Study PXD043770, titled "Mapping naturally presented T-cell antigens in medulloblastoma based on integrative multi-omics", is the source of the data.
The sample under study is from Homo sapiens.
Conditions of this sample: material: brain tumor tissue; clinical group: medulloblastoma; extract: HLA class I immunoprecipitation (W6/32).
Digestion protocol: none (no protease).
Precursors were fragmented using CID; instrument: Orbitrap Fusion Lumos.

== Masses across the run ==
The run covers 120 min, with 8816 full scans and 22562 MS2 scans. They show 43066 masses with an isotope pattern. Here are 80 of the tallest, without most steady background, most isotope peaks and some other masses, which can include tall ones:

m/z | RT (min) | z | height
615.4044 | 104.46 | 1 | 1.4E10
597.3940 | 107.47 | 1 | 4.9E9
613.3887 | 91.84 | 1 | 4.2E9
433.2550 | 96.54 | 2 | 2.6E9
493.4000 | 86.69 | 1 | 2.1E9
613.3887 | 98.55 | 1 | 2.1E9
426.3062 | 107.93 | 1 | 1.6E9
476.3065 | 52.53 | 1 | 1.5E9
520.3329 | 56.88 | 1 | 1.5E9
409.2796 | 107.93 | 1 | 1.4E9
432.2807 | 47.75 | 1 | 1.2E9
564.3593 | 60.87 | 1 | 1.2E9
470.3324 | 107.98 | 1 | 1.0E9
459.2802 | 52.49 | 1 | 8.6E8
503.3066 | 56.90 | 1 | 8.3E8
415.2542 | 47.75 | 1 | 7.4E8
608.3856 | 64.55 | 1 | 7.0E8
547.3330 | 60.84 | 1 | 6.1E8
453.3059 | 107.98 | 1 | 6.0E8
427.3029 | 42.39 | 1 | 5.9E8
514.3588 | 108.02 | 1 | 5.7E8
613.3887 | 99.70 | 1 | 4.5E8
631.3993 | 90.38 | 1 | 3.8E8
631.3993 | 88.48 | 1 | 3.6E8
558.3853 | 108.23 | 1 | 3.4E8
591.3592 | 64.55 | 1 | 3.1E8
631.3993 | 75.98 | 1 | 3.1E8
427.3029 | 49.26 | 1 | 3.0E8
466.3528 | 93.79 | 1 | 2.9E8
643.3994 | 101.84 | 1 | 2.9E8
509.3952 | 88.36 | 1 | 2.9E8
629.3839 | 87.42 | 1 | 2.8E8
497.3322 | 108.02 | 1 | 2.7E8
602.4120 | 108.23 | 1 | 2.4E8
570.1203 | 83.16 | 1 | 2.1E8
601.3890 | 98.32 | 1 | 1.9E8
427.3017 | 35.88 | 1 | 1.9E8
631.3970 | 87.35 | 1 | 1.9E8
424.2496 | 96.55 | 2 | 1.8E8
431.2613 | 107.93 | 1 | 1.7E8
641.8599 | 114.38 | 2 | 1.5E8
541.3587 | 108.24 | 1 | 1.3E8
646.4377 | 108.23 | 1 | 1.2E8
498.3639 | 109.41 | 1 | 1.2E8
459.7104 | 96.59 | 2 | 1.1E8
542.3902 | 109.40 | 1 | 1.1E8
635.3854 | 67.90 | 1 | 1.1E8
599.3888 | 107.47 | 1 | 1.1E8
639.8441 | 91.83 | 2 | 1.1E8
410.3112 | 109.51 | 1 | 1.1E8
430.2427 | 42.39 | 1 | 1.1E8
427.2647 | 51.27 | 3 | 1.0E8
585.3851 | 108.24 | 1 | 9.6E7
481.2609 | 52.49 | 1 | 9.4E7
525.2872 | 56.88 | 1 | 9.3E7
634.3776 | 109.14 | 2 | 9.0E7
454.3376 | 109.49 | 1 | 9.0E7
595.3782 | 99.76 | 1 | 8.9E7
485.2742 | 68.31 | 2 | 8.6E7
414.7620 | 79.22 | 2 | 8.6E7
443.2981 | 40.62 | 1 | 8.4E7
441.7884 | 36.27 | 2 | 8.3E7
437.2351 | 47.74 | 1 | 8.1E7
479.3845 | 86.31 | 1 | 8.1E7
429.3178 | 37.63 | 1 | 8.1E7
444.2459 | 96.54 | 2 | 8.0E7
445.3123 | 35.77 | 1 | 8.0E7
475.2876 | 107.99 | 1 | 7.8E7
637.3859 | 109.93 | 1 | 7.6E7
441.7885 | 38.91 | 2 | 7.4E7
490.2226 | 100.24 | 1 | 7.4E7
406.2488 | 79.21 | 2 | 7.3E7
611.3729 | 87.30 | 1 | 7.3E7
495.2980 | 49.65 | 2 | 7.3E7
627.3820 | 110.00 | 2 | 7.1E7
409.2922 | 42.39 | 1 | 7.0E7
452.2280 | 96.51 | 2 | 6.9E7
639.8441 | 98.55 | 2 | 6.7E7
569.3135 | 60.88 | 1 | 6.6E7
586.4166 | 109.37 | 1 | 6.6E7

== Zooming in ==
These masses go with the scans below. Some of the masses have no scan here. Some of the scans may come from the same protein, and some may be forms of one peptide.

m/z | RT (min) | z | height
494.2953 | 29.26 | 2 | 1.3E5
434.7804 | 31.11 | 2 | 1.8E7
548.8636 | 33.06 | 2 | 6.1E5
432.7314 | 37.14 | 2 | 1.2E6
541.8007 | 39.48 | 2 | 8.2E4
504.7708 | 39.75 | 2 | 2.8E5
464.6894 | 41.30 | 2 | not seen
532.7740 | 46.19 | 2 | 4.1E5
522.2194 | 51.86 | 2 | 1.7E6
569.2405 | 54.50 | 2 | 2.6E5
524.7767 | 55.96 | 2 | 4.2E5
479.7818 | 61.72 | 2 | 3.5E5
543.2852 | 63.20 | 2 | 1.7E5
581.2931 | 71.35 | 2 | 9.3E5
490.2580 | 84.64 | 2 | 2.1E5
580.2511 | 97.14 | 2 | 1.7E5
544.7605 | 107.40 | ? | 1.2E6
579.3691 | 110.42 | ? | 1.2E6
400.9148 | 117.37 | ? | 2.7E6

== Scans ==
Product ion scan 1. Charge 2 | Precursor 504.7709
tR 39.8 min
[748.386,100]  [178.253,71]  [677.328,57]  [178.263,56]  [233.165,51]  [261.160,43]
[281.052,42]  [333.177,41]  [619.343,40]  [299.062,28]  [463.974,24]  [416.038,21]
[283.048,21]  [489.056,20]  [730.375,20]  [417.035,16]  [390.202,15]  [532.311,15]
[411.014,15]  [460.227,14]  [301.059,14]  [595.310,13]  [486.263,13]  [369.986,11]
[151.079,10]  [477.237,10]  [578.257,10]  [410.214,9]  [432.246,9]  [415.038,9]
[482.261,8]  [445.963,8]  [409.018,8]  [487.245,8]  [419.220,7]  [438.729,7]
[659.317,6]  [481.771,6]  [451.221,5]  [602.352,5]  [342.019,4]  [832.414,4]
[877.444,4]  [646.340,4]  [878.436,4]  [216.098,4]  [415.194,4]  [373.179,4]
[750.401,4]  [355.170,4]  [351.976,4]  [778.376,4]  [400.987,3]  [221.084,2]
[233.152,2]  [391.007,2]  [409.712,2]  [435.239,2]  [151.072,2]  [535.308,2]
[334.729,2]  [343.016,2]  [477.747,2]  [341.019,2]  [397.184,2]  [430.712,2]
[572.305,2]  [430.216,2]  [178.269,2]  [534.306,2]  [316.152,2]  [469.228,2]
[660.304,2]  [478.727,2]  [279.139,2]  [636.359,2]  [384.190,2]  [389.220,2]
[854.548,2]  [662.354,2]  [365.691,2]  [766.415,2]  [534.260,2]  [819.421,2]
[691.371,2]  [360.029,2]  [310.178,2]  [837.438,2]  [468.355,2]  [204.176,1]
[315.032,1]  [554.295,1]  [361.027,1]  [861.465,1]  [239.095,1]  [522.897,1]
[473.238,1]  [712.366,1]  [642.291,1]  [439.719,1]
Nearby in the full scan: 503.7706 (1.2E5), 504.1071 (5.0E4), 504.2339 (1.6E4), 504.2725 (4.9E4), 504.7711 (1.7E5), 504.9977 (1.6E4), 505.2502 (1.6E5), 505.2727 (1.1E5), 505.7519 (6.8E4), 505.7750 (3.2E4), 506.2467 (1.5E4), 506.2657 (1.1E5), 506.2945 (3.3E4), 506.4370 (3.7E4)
Candidates:
1) FLESGKTNL	almost certain
Identified fragments: 233.17 -> a2, 261.16 -> b2, 310.18 -> y6(2+), 365.69 -> y7-H2O(2+), 390.20 -> b3, 430.22 -> b8-H2O(2+), 430.71 -> b8-NH3(2+), 477.24 -> b4, 532.31 -> y5, 534.26 -> b5, 619.34 -> y6, 662.35 -> b6, 730.38 -> y7-H2O, 748.39 -> y7, 861.47 -> y8, 877.44 -> b8

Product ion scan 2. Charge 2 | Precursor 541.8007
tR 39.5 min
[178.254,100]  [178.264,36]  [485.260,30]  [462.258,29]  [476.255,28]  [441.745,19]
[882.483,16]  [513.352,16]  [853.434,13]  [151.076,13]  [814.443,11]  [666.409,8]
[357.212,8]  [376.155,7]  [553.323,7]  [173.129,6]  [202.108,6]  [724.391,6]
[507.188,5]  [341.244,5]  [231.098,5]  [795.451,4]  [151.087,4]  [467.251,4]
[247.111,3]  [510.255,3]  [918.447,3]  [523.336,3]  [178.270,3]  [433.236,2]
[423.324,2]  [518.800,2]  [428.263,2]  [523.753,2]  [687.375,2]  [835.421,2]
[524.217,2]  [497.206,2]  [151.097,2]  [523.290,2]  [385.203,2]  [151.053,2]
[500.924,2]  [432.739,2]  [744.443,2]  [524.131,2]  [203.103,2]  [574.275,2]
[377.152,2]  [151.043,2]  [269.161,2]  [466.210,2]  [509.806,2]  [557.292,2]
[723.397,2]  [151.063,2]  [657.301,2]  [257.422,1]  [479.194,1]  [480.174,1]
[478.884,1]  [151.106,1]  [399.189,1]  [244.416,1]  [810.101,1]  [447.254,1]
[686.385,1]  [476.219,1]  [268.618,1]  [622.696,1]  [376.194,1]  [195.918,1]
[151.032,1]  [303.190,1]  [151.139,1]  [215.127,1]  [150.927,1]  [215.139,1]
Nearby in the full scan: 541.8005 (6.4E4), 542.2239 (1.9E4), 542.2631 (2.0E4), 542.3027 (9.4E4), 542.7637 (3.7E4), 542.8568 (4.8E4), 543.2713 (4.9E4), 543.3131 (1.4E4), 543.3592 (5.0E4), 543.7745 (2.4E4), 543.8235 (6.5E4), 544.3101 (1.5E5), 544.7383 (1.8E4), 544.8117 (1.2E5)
Candidates:
1) SLSELRQHL	almost certain
Identified fragments: 173.13 -> a2, 269.16 -> y2, 399.19 -> b4-H2O, 432.74 -> y7-H2O(2+), 441.75 -> y7(2+), 467.25 -> b8-H2O(2+), 476.26 -> b8(2+), 553.32 -> y4, 666.41 -> y5, 686.39 -> b6, 795.45 -> y6, 814.44 -> b7, 882.48 -> y7
Apparently also in the isolation window: TEETLKESF, 2+, precursor 542.26. Ions: 231.10 -> b2, 510.26 -> y4, 574.28 -> b5, 724.39 -> y6, 853.43 -> y7, 918.45 -> b8

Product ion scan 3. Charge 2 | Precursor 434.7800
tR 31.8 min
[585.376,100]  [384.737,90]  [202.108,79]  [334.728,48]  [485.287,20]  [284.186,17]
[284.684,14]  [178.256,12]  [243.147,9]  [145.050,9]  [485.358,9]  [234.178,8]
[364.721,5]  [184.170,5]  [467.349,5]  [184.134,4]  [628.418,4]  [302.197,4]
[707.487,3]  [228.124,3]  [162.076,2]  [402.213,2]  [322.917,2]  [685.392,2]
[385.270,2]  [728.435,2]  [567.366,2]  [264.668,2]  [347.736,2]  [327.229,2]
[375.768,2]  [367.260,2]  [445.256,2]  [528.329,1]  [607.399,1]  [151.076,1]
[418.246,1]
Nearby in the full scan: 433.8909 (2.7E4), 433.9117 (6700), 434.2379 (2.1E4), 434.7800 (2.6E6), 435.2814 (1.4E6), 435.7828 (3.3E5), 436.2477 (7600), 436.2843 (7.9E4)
Candidates: unassigned

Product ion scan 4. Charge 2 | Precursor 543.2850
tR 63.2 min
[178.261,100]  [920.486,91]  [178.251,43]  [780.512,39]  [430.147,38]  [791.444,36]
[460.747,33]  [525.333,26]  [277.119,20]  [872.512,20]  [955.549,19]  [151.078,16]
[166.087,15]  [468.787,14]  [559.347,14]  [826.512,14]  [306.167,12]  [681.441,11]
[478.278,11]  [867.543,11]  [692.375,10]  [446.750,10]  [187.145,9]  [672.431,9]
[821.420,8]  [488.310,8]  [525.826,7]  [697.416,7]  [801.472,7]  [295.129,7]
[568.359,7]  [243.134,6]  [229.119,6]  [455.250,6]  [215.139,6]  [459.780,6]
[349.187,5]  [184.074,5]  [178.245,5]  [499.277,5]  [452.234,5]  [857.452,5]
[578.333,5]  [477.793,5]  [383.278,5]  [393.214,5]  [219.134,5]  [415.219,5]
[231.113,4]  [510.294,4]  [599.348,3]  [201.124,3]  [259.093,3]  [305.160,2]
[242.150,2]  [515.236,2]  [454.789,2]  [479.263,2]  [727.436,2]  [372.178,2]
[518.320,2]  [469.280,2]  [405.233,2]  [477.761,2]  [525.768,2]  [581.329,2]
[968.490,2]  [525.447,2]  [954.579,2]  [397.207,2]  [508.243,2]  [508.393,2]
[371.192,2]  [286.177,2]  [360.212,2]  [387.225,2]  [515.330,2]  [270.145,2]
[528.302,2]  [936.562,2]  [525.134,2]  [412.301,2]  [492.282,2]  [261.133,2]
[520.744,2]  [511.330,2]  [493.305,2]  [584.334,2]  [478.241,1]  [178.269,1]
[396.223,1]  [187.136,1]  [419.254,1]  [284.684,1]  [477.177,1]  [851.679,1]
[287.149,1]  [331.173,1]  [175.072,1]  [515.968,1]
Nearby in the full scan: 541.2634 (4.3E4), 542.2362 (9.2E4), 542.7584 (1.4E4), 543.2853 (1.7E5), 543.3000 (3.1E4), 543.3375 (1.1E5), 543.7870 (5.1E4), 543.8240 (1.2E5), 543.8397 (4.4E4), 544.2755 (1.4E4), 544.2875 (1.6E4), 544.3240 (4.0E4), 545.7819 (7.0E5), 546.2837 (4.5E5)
Candidates:
1) VEIHVNVEF	almost certain
Identified fragments: 166.09 -> y1, 201.12 -> a2, 229.12 -> b2, 277.12 -> y2-H2O, 295.13 -> y2, 396.22 -> b7(2+), 452.23 -> b8-NH3(2+), 460.75 -> b8(2+), 479.26 -> b4, 508.24 -> y4, 578.33 -> b5, 692.38 -> b6, 791.44 -> b7, 857.45 -> y7, 920.49 -> b8, 968.49 -> y8-H2O
Apparently also in the isolation window: RLIGQIVSSI, 2+, precursor 543.34. Ions: 219.13 -> y2, 306.17 -> y3, 383.28 -> b3, 405.23 -> y4, 518.32 -> y5, 568.36 -> b5, 681.44 -> b6, 780.51 -> b7, 867.54 -> b8, 954.58 -> b9

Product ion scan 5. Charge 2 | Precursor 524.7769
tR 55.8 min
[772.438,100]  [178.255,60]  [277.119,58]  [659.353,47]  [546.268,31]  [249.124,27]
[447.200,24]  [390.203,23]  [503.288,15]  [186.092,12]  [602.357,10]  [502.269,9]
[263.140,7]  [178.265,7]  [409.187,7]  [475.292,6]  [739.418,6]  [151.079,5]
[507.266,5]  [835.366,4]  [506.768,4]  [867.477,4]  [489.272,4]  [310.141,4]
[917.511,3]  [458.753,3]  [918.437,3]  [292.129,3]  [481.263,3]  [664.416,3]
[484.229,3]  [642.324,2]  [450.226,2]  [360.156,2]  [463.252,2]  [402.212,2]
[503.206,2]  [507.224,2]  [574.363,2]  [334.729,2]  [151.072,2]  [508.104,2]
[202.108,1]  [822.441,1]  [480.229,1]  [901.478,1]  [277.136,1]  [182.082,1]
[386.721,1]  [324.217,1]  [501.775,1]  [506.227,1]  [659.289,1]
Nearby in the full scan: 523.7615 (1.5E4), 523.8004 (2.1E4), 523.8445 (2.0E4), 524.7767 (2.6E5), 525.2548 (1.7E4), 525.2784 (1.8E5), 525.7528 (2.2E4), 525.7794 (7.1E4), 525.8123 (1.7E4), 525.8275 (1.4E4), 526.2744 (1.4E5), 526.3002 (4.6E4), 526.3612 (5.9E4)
Candidates:
1) FEIIVHQY	almost certain
Identified fragments: 182.08 -> y1, 249.12 -> a2, 277.12 -> b2, 292.13 -> y2-H2O, 310.14 -> y2, 386.72 -> y6(2+), 390.20 -> b3, 447.20 -> y3, 475.29 -> a4, 503.29 -> b4, 546.27 -> y4, 574.36 -> a5, 602.36 -> b5, 642.32 -> y5-NH3, 659.35 -> y5, 739.42 -> b6, 772.44 -> y6, 867.48 -> b7, 901.48 -> y7

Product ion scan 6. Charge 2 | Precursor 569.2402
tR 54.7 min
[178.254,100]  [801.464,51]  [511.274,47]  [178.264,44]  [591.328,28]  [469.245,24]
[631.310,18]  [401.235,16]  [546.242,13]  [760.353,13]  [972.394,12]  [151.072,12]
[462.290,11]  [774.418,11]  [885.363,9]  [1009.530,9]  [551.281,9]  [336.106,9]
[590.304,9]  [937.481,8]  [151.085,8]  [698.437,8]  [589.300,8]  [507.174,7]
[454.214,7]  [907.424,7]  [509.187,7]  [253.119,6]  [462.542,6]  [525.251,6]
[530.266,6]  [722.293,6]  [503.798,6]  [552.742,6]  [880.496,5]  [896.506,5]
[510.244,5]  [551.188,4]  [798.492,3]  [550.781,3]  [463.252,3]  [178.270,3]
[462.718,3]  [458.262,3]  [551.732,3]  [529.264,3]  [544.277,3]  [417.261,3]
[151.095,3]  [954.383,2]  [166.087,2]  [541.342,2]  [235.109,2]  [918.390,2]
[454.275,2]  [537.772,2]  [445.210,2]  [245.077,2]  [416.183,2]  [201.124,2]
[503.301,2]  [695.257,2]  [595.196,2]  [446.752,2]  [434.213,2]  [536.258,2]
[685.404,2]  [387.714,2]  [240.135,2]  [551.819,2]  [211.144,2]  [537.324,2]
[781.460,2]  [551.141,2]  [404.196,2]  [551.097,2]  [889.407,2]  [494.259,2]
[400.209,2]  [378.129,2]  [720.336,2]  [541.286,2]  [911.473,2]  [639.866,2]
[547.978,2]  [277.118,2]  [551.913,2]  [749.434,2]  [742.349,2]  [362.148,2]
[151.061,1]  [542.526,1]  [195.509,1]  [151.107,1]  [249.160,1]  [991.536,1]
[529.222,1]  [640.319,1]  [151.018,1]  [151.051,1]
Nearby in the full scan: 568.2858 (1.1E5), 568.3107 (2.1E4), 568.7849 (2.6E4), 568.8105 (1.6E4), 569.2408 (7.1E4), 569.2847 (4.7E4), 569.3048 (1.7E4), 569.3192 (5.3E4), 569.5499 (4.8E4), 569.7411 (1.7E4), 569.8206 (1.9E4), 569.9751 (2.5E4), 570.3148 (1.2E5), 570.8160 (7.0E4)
Candidates:
1) DDFESKYSF	almost certain
Identified fragments: 166.09 -> y1, 235.11 -> y2-H2O, 253.12 -> y2, 378.13 -> b3, 416.18 -> y3, 445.21 -> y7-H2O(2+), 454.21 -> y7(2+), 507.17 -> b4, 544.28 -> y4, 631.31 -> y5, 742.35 -> y6-H2O, 760.35 -> y6, 885.36 -> b7, 889.41 -> y7-H2O, 907.42 -> y7, 954.38 -> b8-H2O, 972.39 -> b8

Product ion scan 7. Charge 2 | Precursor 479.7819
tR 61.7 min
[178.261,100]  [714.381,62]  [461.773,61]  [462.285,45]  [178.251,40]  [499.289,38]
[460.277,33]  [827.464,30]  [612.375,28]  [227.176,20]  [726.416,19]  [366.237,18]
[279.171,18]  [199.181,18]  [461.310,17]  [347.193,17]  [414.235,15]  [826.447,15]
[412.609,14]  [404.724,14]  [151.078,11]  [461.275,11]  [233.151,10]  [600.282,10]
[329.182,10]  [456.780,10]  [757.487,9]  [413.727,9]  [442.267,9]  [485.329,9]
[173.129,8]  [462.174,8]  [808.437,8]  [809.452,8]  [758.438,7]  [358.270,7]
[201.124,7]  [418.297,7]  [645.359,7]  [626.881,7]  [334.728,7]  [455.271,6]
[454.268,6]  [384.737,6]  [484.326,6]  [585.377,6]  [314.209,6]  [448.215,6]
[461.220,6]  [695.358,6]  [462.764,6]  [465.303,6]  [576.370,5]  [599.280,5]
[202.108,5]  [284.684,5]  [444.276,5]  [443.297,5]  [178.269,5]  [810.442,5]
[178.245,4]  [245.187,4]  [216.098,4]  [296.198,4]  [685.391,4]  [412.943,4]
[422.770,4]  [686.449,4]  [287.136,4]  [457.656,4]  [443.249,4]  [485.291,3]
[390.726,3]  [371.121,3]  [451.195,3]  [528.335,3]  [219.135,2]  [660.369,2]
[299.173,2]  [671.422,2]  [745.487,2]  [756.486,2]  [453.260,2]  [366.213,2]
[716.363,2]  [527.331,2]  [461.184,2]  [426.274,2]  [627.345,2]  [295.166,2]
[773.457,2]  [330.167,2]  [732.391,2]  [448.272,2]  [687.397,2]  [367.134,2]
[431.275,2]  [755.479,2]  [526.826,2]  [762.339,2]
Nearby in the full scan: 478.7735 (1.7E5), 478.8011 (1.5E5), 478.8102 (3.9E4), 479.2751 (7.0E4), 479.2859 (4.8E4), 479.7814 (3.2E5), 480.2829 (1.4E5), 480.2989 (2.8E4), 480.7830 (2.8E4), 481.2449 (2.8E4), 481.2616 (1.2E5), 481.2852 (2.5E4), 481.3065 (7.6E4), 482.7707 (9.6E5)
Candidates:
1) LLSGQLNTL	highly likely
Identified fragments: 199.18 -> a2, 227.18 -> b2, 233.15 -> y2, 296.20 -> b3-H2O, 299.17 -> int. GQL, 314.21 -> b3, 329.18 -> y3-H2O, 330.17 -> y3-NH3, 347.19 -> y3, 442.27 -> y4-H2O, 443.25 -> y4-NH3, 460.28 -> y4, 499.29 -> b5, 612.38 -> b6, 627.35 -> y6-H2O, 645.36 -> y6, 714.38 -> y7-H2O, 726.42 -> b7, 732.39 -> y7, 809.45 -> b8-H2O, 810.44 -> b8-NH3, 827.46 -> b8

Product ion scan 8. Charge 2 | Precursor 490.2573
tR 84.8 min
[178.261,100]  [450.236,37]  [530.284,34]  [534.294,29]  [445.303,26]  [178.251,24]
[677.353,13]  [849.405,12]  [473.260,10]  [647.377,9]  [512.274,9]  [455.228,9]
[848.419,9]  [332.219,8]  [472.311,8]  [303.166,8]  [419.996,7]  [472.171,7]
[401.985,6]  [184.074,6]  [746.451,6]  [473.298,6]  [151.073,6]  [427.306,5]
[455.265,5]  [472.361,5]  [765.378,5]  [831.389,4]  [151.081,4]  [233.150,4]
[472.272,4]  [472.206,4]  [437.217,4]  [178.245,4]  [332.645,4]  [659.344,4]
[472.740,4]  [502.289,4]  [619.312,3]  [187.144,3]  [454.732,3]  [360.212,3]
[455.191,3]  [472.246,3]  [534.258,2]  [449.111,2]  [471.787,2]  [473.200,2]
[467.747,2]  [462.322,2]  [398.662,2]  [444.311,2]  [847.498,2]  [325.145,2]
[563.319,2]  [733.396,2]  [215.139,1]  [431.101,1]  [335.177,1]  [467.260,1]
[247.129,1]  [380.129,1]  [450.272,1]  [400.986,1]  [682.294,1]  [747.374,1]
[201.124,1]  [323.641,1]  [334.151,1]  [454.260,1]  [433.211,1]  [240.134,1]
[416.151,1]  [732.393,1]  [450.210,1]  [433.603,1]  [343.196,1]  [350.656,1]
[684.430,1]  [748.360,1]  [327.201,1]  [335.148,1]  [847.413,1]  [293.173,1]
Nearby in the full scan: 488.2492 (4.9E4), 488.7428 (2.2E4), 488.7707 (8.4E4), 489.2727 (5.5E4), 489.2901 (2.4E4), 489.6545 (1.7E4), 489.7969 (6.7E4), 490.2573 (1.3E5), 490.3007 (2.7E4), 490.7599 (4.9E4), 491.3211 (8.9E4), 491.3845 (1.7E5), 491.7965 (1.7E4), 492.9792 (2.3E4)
Candidates:
1) TLSDIFGNL	almost certain
Identified fragments: 187.14 -> a2, 215.14 -> b2, 303.17 -> y3, 433.21 -> y4-NH3, 450.24 -> y4, 502.29 -> a5, 512.27 -> b5-H2O, 530.28 -> b5, 563.32 -> y5, 659.34 -> b6-H2O, 677.35 -> b6, 747.37 -> y7-H2O, 748.36 -> y7-NH3, 765.38 -> y7, 831.39 -> b8-NH3, 848.42 -> b8

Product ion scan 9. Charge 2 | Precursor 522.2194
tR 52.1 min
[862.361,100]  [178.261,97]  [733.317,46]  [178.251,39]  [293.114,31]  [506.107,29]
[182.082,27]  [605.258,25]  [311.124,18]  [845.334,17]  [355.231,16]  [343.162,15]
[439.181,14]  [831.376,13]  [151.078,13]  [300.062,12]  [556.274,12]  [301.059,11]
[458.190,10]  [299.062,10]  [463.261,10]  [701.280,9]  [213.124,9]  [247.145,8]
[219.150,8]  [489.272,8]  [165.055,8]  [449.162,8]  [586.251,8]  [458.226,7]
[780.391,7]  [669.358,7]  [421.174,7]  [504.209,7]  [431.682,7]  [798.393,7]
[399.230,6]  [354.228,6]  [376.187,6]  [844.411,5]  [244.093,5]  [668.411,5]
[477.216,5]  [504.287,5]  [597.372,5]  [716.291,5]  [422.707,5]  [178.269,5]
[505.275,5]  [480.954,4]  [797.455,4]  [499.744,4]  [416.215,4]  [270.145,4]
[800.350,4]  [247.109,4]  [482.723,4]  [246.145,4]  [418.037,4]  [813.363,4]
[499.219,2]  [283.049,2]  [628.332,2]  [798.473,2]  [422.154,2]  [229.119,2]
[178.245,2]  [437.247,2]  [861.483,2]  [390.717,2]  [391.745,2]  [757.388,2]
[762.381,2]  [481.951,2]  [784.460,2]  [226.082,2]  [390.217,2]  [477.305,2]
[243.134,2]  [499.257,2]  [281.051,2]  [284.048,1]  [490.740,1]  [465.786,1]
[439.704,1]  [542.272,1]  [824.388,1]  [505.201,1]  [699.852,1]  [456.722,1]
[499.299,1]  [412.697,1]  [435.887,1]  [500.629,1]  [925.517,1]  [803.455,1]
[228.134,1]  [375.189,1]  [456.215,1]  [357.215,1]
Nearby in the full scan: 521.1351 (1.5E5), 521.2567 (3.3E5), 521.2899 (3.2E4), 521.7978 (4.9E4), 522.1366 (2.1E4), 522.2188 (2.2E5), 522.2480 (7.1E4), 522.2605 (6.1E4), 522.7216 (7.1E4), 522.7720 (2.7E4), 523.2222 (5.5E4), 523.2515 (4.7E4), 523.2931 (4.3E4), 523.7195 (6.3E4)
Candidates:
1) NEVDFQEY	almost certain
Identified fragments: 182.08 -> y1, 226.08 -> b2-H2O, 229.12 -> int. EV, 244.09 -> b2, 293.11 -> y2-H2O, 311.12 -> y2, 343.16 -> b3, 421.17 -> y3-H2O, 422.15 -> y3-NH3, 439.18 -> y3, 458.19 -> b4, 586.25 -> y4, 605.26 -> b5, 701.28 -> y5, 716.29 -> b6-NH3, 733.32 -> b6, 800.35 -> y6, 845.33 -> b7-NH3, 862.36 -> b7

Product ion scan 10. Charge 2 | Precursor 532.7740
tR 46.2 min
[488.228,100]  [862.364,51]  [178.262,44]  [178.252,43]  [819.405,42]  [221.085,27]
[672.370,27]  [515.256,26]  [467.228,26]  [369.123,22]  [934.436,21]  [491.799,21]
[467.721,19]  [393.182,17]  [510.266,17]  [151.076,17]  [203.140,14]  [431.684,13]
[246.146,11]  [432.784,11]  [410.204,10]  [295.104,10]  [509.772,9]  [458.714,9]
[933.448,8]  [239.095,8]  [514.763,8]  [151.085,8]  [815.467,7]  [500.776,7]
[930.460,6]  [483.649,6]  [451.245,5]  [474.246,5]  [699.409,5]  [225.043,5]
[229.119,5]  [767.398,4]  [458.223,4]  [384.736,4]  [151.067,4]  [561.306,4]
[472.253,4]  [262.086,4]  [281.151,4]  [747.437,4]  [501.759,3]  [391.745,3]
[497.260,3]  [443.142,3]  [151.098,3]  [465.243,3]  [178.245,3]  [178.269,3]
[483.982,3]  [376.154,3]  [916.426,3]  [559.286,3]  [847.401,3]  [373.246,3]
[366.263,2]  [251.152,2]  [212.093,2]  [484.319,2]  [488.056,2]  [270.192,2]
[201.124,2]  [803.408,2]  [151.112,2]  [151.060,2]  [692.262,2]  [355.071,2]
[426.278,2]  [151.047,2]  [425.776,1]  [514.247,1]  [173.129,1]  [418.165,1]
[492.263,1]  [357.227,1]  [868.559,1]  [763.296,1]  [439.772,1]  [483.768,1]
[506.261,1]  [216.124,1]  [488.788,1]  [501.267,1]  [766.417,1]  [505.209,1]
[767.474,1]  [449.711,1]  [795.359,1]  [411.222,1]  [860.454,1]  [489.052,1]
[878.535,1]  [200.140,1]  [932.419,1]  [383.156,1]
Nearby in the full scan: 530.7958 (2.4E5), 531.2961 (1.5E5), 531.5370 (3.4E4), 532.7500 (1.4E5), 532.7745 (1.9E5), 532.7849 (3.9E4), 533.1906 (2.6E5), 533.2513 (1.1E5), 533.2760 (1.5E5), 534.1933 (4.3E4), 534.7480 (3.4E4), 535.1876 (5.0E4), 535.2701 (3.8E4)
Candidates:
1) RLSDSIM(+15.99)NL	almost certain
Identified fragments: 229.12 -> y2-NH3, 246.15 -> y2, 270.19 -> b2, 357.23 -> b3, 376.15 -> y3-NH3, 393.18 -> y3, 410.20 -> b7(2+), 458.22 -> b8-H2O(2+), 458.71 -> b8-NH3(2+), 467.23 -> b8(2+), 472.25 -> b4, 500.78 -> precursor-CH4SO(2+), 506.26 -> y4, 559.29 -> b5, 672.37 -> b6, 795.36 -> y7, 819.41 -> b7, 916.43 -> b8-NH3, 933.45 -> b8

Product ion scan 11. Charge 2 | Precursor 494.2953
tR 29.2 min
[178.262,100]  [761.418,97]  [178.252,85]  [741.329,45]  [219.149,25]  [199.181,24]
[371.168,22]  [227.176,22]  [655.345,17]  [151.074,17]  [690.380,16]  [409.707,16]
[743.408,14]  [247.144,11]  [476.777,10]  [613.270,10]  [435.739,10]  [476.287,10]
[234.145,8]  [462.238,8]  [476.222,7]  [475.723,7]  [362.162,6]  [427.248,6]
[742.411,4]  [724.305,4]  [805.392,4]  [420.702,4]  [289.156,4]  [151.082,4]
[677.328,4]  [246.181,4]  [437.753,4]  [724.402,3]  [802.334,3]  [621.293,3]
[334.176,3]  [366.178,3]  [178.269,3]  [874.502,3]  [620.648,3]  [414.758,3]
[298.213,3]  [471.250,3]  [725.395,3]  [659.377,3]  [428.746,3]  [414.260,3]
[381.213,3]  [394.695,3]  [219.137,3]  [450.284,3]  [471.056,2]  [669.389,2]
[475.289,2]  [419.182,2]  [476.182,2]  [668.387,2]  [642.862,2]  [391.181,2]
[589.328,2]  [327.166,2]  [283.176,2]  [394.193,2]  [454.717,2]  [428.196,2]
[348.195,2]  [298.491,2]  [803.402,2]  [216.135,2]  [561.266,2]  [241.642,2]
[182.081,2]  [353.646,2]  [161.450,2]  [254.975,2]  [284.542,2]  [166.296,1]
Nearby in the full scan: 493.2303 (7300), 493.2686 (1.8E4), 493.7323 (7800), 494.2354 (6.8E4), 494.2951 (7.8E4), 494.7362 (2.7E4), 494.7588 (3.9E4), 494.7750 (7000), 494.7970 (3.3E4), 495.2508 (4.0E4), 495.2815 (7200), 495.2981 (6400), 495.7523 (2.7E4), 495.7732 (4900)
Candidates:
1) ILATNTQKV	almost certain
Identified fragments: 199.18 -> a2, 227.18 -> b2, 246.18 -> y2, 298.21 -> b3, 381.21 -> y7(2+), 427.25 -> b8-NH3(2+), 428.75 -> y8-H2O(2+), 437.75 -> y8(2+), 475.29 -> y4, 589.33 -> y5, 690.38 -> y6, 724.40 -> b7-H2O, 742.41 -> b7, 743.41 -> y7-H2O, 761.42 -> y7, 874.50 -> y8

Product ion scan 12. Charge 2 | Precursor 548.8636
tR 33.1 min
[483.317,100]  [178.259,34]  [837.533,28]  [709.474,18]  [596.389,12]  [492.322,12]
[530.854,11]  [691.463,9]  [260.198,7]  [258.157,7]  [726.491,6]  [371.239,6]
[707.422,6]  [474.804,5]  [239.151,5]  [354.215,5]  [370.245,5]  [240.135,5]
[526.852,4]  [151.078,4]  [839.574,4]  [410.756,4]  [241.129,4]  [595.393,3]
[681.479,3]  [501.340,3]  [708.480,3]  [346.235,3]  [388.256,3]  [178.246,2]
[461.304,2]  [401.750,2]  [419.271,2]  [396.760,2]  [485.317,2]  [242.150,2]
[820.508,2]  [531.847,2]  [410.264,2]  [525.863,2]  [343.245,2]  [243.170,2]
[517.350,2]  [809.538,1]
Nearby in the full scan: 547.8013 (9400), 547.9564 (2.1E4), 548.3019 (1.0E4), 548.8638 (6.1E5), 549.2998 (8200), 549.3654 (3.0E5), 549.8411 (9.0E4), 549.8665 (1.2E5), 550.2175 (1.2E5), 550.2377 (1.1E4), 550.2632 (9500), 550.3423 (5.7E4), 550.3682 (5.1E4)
Candidates:
1) TRIPKIQKL	almost certain
Identified fragments: 241.13 -> b2-NH3, 242.15 -> int. IQ, 243.17 -> y2-NH3, 258.16 -> b2, 260.20 -> y2, 343.25 -> a3, 346.24 -> b6-H2O(2+), 354.22 -> b3-NH3, 370.25 -> y3-H2O, 371.24 -> b3, 388.26 -> y3, 410.26 -> b7-H2O(2+), 410.76 -> b7-NH3(2+), 419.27 -> b7(2+), 474.80 -> b8-NH3(2+), 483.32 -> b8(2+), 501.34 -> y4, 595.39 -> int. PKIQK, 596.39 -> b5, 681.48 -> a6, 691.46 -> b6-H2O, 709.47 -> b6, 726.49 -> y6, 809.54 -> a7, 820.51 -> b7-NH3, 837.53 -> b7, 839.57 -> y7

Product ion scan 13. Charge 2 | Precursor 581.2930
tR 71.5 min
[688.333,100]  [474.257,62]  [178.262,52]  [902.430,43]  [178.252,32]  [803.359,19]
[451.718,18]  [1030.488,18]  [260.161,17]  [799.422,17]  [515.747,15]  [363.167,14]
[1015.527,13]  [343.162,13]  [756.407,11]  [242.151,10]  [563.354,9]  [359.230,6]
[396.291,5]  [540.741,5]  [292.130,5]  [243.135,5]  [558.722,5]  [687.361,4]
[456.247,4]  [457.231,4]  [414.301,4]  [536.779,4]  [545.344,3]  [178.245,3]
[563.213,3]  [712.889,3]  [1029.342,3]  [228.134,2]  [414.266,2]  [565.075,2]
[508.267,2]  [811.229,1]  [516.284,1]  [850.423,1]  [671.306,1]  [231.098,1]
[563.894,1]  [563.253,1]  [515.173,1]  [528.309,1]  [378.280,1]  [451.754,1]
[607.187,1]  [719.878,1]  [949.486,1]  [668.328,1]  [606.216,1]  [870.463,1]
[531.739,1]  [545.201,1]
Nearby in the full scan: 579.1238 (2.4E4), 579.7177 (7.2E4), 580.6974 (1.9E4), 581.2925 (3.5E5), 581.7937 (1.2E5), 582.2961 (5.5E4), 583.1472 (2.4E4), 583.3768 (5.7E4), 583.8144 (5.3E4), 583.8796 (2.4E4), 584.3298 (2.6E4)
Candidates:
1) YQAPDIDVQL	almost certain
Identified fragments: 228.13 -> int. VQ, 242.15 -> y2-H2O, 243.14 -> y2-NH3, 260.16 -> y2, 292.13 -> b2, 343.16 -> int. DVQ, 359.23 -> y3, 363.17 -> b3, 456.25 -> y4-H2O, 457.23 -> y4-NH3, 474.26 -> y4, 668.33 -> int. PDIDVQ, 671.31 -> b6-NH3, 688.33 -> b6, 799.42 -> y7, 803.36 -> b7, 870.46 -> y8, 902.43 -> b8, 1030.49 -> b9

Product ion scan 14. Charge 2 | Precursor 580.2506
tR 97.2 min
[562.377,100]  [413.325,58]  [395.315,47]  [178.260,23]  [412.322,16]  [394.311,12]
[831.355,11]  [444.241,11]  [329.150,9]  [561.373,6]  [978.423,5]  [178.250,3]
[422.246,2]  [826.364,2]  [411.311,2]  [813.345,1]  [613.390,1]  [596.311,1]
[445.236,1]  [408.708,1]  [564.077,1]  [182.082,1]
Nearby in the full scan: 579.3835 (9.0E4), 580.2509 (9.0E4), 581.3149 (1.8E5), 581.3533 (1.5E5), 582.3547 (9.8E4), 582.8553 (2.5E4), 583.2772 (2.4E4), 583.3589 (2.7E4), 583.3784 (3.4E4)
Candidates:
1) (+42.01)-SGFDDPGIFY	highly likely
Identified fragments: 182.08 -> y1, 329.15 -> y2, 596.31 -> y5, 813.35 -> b8-H2O, 826.36 -> y7, 831.36 -> b8, 978.42 -> b9

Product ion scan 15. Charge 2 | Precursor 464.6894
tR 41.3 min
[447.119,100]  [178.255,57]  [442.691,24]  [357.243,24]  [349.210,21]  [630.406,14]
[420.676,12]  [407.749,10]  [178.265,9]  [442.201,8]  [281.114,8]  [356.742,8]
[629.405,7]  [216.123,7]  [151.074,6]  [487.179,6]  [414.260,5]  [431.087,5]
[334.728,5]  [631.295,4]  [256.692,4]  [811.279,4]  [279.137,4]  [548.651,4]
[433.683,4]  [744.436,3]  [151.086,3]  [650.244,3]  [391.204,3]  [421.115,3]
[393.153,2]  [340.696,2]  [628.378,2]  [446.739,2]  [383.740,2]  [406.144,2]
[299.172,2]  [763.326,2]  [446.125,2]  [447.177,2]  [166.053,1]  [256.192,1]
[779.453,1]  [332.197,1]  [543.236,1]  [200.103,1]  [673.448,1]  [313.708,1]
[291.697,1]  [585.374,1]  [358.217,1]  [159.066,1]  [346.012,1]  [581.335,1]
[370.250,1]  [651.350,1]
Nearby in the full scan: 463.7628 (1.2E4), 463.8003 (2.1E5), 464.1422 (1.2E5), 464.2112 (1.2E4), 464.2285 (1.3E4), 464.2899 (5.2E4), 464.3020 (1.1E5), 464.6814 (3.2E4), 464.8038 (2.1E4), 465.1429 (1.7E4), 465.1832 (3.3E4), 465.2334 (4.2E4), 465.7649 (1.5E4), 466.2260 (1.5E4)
Candidates:
1) DENGAYLM(+15.99)	highly likely
Identified fragments: 166.05 -> y1, 279.14 -> y2, 442.20 -> y3, 487.18 -> b5, 650.24 -> b6, 763.33 -> b7

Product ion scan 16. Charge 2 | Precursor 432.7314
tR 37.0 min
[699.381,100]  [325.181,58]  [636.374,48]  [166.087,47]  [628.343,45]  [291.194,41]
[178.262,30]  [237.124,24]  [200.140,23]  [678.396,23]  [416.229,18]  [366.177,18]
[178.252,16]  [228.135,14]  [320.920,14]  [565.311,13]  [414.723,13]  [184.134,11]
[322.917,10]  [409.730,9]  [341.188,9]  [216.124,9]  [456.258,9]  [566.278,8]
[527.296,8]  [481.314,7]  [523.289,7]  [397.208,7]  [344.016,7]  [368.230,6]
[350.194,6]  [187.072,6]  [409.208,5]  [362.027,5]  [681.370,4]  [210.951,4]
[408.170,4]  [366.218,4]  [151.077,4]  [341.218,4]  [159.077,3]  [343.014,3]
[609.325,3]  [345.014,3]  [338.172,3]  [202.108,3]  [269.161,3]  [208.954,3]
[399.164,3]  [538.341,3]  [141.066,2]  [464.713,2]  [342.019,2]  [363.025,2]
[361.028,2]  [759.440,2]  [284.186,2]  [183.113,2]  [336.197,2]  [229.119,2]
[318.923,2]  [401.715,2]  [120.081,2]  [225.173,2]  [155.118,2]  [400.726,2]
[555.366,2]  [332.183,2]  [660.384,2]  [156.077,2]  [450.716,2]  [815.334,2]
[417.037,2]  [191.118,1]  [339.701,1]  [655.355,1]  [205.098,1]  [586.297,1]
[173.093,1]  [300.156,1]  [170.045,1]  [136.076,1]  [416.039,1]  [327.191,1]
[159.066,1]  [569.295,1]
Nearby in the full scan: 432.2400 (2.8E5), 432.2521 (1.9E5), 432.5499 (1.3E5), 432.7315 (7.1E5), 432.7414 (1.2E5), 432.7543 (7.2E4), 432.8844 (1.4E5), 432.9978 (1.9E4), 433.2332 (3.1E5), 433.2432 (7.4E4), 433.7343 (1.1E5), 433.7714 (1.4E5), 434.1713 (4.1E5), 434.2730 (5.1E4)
Candidates:
1) GEIRATAF	almost certain
Identified fragments: 120.08 -> imm. F, 159.08 -> a2, 166.09 -> y1, 187.07 -> b2, 237.12 -> y2, 300.16 -> b3, 338.17 -> y3, 339.70 -> y6(2+), 341.19 -> b7-H2O(2+), 350.19 -> b7(2+), 409.21 -> y4, 456.26 -> b4, 527.30 -> b5, 565.31 -> y5, 628.34 -> b6, 660.38 -> y6-H2O, 678.40 -> y6, 681.37 -> b7-H2O, 699.38 -> b7

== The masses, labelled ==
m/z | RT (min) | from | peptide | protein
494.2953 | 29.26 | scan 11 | ILATNTQKV | MX2
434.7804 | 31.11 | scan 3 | no label | -
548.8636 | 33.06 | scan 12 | TRIPKIQKL | HSPA8 (or a close relative)
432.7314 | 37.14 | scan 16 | GEIRATAF | RPA1
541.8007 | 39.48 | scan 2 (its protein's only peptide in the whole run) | SLSELRQHL | MTCL3 (rests on one peptide)
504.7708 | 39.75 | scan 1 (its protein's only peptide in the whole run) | FLESGKTNL | DDX17 (rests on one peptide)
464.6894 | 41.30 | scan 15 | DENGAYLM(+15.99) | SHMT1
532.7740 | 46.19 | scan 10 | RLSDSIM(+15.99)NL | NRIP1
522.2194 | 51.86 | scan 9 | NEVDFQEY | S100A4
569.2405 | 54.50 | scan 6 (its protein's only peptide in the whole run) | DDFESKYSF | WIPF2 (rests on one peptide)
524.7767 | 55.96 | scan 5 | FEIIVHQY | MX2
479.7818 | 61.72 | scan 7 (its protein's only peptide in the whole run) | LLSGQLNTL | MED8 (rests on one peptide)
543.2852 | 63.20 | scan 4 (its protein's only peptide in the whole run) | VEIHVNVEF | MICAL2 (rests on one peptide)
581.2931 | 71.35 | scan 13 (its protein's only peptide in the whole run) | YQAPDIDVQL | NOP53 (rests on one peptide)
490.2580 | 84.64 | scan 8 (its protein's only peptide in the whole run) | TLSDIFGNL | SRRD (rests on one peptide)
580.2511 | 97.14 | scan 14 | (+42.01)-SGFDDPGIFY | MCM5
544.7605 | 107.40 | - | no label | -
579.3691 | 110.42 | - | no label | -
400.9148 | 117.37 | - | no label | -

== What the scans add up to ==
- Scans 5 and 11: 2 peptides of Interferon-induced GTP-binding protein Mx2 (MX2, P20592). These scans cover residues 464-472 and 501-508 of its 715 residues.